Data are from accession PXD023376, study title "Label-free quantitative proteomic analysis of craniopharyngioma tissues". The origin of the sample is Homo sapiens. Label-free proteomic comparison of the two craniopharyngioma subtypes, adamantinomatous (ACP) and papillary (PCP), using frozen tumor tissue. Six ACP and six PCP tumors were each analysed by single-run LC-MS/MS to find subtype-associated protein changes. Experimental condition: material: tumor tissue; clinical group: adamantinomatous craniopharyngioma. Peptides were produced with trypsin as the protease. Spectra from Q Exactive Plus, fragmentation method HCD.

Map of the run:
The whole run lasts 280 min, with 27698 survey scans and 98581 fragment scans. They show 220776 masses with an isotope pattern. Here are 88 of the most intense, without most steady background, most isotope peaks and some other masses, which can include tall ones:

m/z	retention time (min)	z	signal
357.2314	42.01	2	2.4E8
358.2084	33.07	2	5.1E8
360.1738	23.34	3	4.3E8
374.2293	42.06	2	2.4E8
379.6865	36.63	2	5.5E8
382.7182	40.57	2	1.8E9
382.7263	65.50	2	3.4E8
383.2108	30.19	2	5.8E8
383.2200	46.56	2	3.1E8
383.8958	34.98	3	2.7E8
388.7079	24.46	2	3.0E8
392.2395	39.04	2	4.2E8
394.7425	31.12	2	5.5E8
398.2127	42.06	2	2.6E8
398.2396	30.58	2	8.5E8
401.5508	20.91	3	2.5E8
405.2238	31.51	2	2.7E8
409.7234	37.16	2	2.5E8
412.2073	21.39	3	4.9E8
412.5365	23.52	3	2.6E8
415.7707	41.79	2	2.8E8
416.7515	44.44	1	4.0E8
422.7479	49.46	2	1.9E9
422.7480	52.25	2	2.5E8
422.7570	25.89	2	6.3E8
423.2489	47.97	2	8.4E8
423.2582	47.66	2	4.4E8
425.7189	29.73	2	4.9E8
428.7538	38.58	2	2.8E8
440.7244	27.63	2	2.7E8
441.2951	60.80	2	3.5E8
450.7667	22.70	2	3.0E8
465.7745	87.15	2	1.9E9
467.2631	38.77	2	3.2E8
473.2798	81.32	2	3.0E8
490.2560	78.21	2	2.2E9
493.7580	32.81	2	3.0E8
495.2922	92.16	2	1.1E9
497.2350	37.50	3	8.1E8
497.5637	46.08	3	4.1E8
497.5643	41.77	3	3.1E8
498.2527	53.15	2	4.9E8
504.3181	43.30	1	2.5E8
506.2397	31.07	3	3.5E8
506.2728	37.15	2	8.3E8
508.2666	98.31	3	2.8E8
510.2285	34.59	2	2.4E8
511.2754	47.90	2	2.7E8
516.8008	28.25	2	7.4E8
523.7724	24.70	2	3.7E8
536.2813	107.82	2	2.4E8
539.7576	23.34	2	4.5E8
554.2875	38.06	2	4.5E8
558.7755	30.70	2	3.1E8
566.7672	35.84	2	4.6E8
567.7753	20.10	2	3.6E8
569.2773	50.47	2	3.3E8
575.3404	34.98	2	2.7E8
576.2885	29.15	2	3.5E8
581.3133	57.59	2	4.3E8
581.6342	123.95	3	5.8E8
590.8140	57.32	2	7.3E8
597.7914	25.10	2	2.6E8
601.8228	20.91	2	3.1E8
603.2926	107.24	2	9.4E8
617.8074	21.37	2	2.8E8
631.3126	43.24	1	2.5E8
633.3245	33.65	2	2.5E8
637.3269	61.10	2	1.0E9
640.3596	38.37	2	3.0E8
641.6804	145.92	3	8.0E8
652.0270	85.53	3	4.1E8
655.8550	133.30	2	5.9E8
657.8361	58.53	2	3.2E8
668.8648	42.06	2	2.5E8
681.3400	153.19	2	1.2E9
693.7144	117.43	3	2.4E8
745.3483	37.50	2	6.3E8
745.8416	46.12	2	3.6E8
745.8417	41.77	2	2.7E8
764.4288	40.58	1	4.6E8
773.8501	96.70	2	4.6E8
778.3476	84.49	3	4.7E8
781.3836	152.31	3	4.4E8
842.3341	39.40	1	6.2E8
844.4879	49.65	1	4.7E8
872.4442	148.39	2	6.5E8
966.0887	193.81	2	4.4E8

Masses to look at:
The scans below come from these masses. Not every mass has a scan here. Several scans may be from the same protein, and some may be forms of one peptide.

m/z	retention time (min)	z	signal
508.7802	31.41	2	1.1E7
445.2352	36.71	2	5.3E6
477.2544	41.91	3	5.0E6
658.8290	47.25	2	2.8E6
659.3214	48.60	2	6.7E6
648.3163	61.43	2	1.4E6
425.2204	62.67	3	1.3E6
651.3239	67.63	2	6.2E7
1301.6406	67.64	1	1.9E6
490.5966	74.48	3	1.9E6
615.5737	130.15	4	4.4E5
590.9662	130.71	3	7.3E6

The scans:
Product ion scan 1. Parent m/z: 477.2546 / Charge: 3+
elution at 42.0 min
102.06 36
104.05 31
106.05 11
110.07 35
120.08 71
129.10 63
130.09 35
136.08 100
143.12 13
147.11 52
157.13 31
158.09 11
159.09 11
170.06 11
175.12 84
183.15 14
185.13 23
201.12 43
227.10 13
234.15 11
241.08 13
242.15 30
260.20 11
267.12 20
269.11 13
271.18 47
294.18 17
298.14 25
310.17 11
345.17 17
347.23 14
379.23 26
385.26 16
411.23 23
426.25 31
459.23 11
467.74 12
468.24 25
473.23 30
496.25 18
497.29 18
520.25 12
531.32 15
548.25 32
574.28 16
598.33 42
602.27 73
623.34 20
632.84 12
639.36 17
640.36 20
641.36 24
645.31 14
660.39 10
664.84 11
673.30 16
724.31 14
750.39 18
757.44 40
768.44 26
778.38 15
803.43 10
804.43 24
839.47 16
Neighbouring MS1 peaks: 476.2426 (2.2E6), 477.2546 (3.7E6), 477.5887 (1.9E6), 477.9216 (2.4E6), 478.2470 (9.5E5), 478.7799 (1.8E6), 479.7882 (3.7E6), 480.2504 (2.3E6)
Marked peaks:
ion	m/z
immonium E	102.06
immonium M	104.05
y1-H2O	129.10
y1-NH3	130.09
y1	147.11
y2	234.15
int. EAP	298.14
b3	345.17
y3	347.23
y7^2+	379.23
int. PEAI	411.23
b4	473.23
a5	574.28
b5	602.27
a6	645.31
y6	660.39
b6	673.30
y7	757.44
Peptide call: RGMQEAPEAILSK, probability 0.99
Protein: Prolactin (PRL, P01236)

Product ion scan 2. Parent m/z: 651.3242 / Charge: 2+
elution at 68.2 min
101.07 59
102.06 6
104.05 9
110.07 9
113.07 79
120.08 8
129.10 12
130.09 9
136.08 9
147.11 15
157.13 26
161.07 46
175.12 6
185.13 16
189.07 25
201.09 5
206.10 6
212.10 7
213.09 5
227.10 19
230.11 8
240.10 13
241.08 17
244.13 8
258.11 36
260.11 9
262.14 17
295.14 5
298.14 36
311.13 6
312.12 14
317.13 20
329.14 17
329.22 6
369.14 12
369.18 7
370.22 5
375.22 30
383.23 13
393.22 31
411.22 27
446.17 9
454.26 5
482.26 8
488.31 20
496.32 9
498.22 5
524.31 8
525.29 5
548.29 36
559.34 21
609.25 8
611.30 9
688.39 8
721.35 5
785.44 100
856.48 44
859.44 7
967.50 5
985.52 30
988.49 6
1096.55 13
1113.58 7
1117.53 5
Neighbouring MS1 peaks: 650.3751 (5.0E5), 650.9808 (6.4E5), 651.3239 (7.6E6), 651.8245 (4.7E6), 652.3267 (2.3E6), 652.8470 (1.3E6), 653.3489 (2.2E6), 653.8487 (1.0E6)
Marked peaks:
ion	m/z
immonium Q	101.07
immonium E	102.06
immonium M	104.05
y1-H2O	129.10
y1-NH3	130.09
y1	147.11
int. AI-CO	157.13
a2	161.07
int. AI	185.13
b2	189.07
int. EA	201.09
int. PE	227.10
int. QE-CO	230.11
int. QE-H2O	240.10
y2-H2O	244.13
int. QE	258.11
int. MQ	260.11
y2	262.14
int. EAP	298.14
int. QEA-H2O	311.13
b3	317.13
int. QEA	329.14
y3	375.22
y7^2+	393.22
int. PEAI	411.22
b4	446.17
y4	488.31
int. PEAIL	524.31
y10-H2O^2+	548.29
y5	559.34
y6	688.39
y7	785.44
y8	856.48
y9	985.52
y10-NH3	1096.55
y10	1113.58
Peptide call: GMQEAPEAILS(+27.99)K, probability 0.90
Protein: Prolactin (PRL, P01236)

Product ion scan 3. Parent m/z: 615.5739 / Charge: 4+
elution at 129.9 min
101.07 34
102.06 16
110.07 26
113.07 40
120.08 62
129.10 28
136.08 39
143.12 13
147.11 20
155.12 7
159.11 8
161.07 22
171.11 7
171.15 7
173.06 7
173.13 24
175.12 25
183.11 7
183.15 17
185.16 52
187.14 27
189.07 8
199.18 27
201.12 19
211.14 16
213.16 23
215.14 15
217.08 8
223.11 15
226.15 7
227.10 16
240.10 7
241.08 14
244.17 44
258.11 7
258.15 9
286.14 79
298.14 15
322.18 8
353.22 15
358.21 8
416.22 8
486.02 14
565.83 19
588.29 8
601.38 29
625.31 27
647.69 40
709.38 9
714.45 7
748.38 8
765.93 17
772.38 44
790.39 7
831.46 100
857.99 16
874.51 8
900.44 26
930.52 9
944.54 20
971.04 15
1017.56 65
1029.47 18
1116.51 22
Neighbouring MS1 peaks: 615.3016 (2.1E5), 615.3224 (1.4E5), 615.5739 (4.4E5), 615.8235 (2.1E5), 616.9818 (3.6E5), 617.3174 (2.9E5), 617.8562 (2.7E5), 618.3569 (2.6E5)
Marked peaks:
ion	m/z
immonium Q	101.07
immonium E	102.06
a2	161.07
y1	175.12
b2	189.07
y5-H2O^2+	322.18
y17^3+	647.69
y12^2+	709.38
y13^2+	765.93
y15^2+	857.99
y17^2+	971.04
Peptide call: GMQEAPEAILSKAVEIEEQTKR selected as M+2, probability 0.85; else something else, probability 0.15
Protein: Prolactin (PRL, P01236)

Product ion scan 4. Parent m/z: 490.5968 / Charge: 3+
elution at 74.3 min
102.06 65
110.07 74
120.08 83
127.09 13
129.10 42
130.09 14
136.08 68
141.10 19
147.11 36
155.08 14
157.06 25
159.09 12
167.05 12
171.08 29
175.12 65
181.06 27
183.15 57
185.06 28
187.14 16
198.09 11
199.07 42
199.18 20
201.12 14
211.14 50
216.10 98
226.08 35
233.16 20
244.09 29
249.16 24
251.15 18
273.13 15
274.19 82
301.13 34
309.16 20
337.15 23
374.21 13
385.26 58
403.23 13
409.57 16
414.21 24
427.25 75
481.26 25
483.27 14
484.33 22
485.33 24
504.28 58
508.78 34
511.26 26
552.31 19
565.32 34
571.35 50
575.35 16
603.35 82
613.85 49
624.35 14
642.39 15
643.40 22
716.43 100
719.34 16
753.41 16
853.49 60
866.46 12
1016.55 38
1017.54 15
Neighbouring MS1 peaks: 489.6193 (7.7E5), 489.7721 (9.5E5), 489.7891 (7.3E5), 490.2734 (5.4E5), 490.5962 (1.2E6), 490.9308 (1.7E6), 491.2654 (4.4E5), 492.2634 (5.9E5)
Marked peaks:
ion	m/z
immonium E	102.06
immonium H	110.07
immonium Y	136.08
y1	175.12
int. PL-CO	183.15
int. VT	201.12
int. PL	211.14
a2	216.10
b2-H2O	226.08
b2	244.09
int. HL	251.15
int. YH-CO	273.13
y2	274.19
int. YH	301.13
int. PLY	374.21
y3	403.23
y10^3+	409.57
int. LYH	414.21
y7^2+	427.25
y4	504.28
y8^2+	508.78
int. PLYH	511.26
y9^2+	565.32
y5	603.35
y10^2+	613.85
int. PLYHL	624.35
y6	716.43
y7	853.49
y8	1016.55
Peptide call: NEPLYHLVTEVR, probability 0.99
Protein: Prolactin (PRL, P01236)

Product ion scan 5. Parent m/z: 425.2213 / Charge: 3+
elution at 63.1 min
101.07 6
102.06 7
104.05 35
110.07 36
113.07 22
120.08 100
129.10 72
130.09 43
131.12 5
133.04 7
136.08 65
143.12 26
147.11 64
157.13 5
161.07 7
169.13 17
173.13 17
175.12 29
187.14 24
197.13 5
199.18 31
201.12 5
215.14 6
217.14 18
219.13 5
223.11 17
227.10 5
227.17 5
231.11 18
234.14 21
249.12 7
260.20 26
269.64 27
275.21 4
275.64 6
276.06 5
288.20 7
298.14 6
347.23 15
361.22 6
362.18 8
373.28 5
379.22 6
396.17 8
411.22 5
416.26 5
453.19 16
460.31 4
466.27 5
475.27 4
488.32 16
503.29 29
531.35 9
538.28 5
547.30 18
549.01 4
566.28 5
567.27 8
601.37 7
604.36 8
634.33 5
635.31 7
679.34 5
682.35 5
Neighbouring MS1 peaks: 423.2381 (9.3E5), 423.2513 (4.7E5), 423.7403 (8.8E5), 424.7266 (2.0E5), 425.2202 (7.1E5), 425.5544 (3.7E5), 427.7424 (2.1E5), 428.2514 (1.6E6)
Relative to scan 2, this peptide measures about 27.99 Da lighter. Recurring here: scan 2's y1. Moved by the same mass, divided by the ion's charge: that scan's y2 to 234.14, y3 to 347.23, y4 to 460.31, y5 to 531.35, y7^2+ to 379.22.
Marked peaks:
ion	m/z
immonium Q	101.07
immonium E	102.06
immonium M	104.05
y1-H2O	129.10
y1-NH3	130.09
y1	147.11
a2	161.07
y2	234.14
y3	347.23
y7^2+	379.22
y4	460.31
y5	531.35
Peptide call: GMQEAPEAILSK, probability 0.99
Protein: Prolactin (PRL, P01236)

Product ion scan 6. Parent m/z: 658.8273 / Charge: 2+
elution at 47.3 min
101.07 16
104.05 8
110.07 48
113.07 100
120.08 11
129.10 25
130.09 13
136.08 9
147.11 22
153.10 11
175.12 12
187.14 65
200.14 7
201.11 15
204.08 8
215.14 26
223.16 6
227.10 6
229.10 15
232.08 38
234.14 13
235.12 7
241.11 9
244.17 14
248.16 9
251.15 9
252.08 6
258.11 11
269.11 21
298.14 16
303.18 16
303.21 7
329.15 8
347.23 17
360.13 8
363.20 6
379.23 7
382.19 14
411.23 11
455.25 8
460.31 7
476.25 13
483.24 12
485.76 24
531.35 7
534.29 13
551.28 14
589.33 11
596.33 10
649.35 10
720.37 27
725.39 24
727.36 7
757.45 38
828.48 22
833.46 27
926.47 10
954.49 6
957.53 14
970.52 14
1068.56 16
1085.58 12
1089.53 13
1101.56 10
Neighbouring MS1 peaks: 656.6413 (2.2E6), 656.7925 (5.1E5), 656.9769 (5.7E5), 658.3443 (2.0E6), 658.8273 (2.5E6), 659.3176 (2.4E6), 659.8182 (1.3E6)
Against scan 5, this peptide measures about 43.00 Da heavier. Shared peaks include scan 5's y1, y2, y3, y4, y5 and y7^2+.
Marked peaks:
ion	m/z
immonium Q	101.07
immonium M	104.05
y1-H2O	129.10
y1-NH3	130.09
y1	147.11
a2	204.08
b2	232.08
y2	234.14
int. EAP	298.14
int. QEA	329.15
y3	347.23
b3	360.13
y7^2+	379.23
int. PEAI	411.23
y4	460.31
y5	531.35
y10-H2O^2+	534.29
y7	757.45
y8	828.48
y9	957.53
y10-NH3	1068.56
y10	1085.58
Peptide call: (+43.01)-GMQEAPEAILSK, probability 0.80; else something else, probability 0.20
Protein: Prolactin (PRL, P01236), if the peptide is right

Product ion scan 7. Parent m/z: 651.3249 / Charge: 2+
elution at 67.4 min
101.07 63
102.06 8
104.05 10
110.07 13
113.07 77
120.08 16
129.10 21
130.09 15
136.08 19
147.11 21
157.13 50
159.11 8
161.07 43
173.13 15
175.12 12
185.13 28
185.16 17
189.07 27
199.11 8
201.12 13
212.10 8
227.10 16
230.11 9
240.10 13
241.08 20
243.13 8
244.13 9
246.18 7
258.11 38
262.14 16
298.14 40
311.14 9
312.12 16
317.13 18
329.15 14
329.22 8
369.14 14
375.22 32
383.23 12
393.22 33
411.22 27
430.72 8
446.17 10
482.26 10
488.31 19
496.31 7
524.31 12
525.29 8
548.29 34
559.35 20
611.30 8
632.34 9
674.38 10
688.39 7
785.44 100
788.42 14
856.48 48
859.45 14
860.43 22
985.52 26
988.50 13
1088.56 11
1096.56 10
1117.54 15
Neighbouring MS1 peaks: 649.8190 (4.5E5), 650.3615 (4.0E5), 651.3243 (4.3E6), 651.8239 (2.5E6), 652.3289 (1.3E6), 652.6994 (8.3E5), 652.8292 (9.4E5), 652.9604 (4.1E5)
Same precursor as scan 2. Recurring here: that scan's y3, y4, y5, y6, y7, y7^2+, y8 and y9.
Marked peaks:
ion	m/z
immonium Q	101.07
immonium E	102.06
immonium M	104.05
y1-H2O	129.10
y1-NH3	130.09
y1	147.11
a2	161.07
b2	189.07
y2-H2O	244.13
y2	262.14
int. EAP	298.14
int. QEA-H2O	311.14
b3	317.13
int. QEA	329.15
y3	375.22
y7^2+	393.22
int. PEAI	411.22
b4	446.17
y4	488.31
int. PEAIL	524.31
y10-H2O^2+	548.29
y5	559.35
y6	688.39
y7	785.44
y8	856.48
y9	985.52
y10-NH3	1096.56
Peptide call: GMQEAPEAILS(+27.99)K, probability 0.90
Protein: Prolactin (PRL, P01236)

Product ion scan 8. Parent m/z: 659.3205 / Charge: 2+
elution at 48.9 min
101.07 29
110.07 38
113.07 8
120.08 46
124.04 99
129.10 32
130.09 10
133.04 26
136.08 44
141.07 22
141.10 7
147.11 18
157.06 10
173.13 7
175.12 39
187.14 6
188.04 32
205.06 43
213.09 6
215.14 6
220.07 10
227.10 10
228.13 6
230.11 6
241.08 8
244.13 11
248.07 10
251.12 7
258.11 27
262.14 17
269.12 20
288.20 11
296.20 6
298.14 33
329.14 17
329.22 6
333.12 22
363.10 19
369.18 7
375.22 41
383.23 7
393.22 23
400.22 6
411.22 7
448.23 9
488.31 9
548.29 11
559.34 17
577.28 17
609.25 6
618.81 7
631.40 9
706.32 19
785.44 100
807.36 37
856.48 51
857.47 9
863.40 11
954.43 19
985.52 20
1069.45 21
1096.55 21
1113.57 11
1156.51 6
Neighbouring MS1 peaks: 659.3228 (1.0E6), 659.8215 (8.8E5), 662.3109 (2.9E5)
Compared with scan 7, this peptide measures about 15.99 Da heavier. Recurring here: scan 7's y2, y3, y4, y5, y7, y7^2+, y8 and y9. Shifted by that mass: scan 7's b2 to 205.06, b3 to 333.12.
Marked peaks:
ion	m/z
immonium Q	101.07
y1-H2O	129.10
y1-NH3	130.09
b2-CH4SO	141.07
y1	147.11
b2	205.06
y2-H2O	244.13
y2	262.14
b3-CH4SO	269.12
int. EAP	298.14
int. QEA	329.14
b3	333.12
int. APEA	369.18
y3	375.22
y7^2+	393.22
int. PEAI	411.22
y4	488.31
y10-H2O^2+	548.29
y5	559.34
y7	785.44
y8	856.48
y9	985.52
y10-NH3	1096.55
y10	1113.57
Peptide call: GM(+15.99)QEAPEAILS(+27.99)K, probability 0.90
Protein: Prolactin (PRL, P01236)

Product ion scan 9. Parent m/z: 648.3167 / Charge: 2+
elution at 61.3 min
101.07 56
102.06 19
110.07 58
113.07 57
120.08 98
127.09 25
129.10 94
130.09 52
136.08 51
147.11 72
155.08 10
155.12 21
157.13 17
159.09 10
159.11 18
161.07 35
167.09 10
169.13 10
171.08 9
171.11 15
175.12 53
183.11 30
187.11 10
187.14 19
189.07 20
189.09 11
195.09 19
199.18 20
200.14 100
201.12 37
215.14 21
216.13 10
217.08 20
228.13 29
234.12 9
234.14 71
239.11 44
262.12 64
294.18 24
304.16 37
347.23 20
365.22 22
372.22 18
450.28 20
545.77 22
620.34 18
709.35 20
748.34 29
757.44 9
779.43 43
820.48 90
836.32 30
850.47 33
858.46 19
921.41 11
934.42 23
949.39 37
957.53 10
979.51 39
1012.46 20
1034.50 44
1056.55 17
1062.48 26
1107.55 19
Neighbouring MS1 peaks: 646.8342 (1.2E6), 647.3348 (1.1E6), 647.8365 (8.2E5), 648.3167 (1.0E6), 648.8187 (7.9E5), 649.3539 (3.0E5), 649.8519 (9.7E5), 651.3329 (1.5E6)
Against scan 5, the neutral mass is about 21.98 Da heavier. Shared peaks include scan 5's y1, y2 and y3.
Marked peaks:
ion	m/z
immonium Q	101.07
immonium E	102.06
y1-H2O	129.10
y1-NH3	130.09
y1	147.11
a2	161.07
b2	189.07
y2-H2O	216.13
y2	234.14
y3	347.23
y10-NH3^2+	545.77
y7	779.43
b8	836.32
y8	850.47
a9	921.41
b9	949.39
y9	979.51
a10	1034.50
b10	1062.48
y10	1107.55
Peptide call: GMQEAPEAILSK and a sodium ion in place of a proton (+21.982 Da), position not fixed by the fragments, probability 0.90
Protein: Prolactin (PRL, P01236)

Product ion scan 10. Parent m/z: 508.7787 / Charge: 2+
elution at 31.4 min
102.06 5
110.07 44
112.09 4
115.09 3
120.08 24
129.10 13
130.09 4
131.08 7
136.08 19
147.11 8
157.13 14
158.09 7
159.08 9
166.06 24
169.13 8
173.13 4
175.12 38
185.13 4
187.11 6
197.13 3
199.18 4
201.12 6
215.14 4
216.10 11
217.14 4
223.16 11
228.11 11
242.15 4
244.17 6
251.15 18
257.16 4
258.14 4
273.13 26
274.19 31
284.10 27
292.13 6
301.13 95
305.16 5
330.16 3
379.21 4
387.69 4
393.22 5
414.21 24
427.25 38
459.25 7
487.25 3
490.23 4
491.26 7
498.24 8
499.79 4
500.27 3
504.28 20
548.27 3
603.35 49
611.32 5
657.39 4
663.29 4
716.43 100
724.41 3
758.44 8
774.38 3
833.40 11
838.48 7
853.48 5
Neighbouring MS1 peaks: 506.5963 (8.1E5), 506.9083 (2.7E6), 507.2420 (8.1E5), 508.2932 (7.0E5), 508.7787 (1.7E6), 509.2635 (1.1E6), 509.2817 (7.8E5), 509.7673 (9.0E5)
Compared with scan 4, this peptide measures about 453.23 Da lighter. The peaks in common include that scan's y1, y2, y4, y5, y6, y7 and y7^2+.
Marked peaks:
ion	m/z
immonium E	102.06
immonium H	110.07
immonium R-NH3	112.09
immonium Y	136.08
y1-NH3	158.09
int. VT-CO	173.13
y1	175.12
int. VT	201.12
int. HL-CO	223.16
int. HL	251.15
y2-NH3	257.16
a2	273.13
y2	274.19
b2	301.13
int. VTE	330.16
b3	414.21
y7^2+	427.25
y4-NH3	487.25
precursor-NH3^2+	500.27
y4	504.28
y5	603.35
y6	716.43
y7	853.48
Peptide call: YHLVTEVR, probability 0.99
Protein: Prolactin (PRL, P01236)

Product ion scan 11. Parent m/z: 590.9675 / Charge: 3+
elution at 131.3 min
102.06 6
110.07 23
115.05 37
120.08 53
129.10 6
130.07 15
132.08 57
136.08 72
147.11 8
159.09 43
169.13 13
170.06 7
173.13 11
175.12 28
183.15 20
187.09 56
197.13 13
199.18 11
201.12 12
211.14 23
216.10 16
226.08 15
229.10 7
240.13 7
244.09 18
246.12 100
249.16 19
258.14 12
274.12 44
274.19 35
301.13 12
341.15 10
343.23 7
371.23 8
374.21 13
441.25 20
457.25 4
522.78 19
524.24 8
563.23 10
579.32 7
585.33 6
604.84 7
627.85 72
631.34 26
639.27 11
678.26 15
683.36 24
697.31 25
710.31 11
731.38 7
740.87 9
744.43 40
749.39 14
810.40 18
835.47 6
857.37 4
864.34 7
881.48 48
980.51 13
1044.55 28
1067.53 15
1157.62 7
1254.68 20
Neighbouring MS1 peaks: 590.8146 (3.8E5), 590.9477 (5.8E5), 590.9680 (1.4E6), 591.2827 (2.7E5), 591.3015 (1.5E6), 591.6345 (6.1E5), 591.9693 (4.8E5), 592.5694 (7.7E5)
Marked peaks:
ion	m/z
immonium E	102.06
immonium H	110.07
immonium Y	136.08
immonium W	159.09
y1	175.12
int. PL-CO	183.15
int. PL	211.14
int. NE-CO	216.10
int. NE-H2O	226.08
int. NE	244.09
a2	246.12
b2	274.12
y2	274.19
int. WN	301.13
int. NEP	341.15
int. PLY	374.21
y7^2+	441.25
y8^2+	522.78
y9^2+	579.32
y10^2+	627.85
y5	631.34
y11-H2O^2+	683.36
b6-NH3	710.31
y12-NH3^2+	740.87
y6	744.43
y12^2+	749.39
y7	881.48
y8	1044.55
y9	1157.62
y10	1254.68
Peptide call: SWNEPLYHLVT(+27.99)EVR, probability 0.85; else something else, probability 0.15
Protein: Prolactin (PRL, P01236)

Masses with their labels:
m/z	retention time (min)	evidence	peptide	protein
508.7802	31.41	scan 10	YHLVTEVR	PRL
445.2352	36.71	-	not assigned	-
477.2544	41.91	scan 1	RGMQEAPEAILSK	PRL
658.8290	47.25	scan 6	(+43.01)-GMQEAPEAILSK (uncertain)	PRL, if the peptide is right
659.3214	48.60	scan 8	GM(+15.99)QEAPEAILS(+27.99)K	PRL
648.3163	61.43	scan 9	GMQEAPEAILSK with a sodium ion in place of a proton (+21.982 Da) (unlocalised)	PRL
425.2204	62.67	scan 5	GMQEAPEAILSK	PRL
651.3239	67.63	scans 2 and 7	GMQEAPEAILS(+27.99)K	PRL
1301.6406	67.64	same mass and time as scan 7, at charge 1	GMQEAPEAILS(+27.99)K	PRL
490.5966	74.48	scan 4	NEPLYHLVTEVR	PRL
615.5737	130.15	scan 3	GMQEAPEAILSKAVEIEEQTKR selected as M+2	PRL
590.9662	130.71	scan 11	SWNEPLYHLVT(+27.99)EVR	PRL

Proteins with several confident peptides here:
- Scans 1, 2, 3, 4, 5, 7, 8, 9, 10 and 11: 6 peptides of Prolactin (PRL, P01236). These scans cover residues 118-153 of its 227 residues. Scan 6 may belong here too.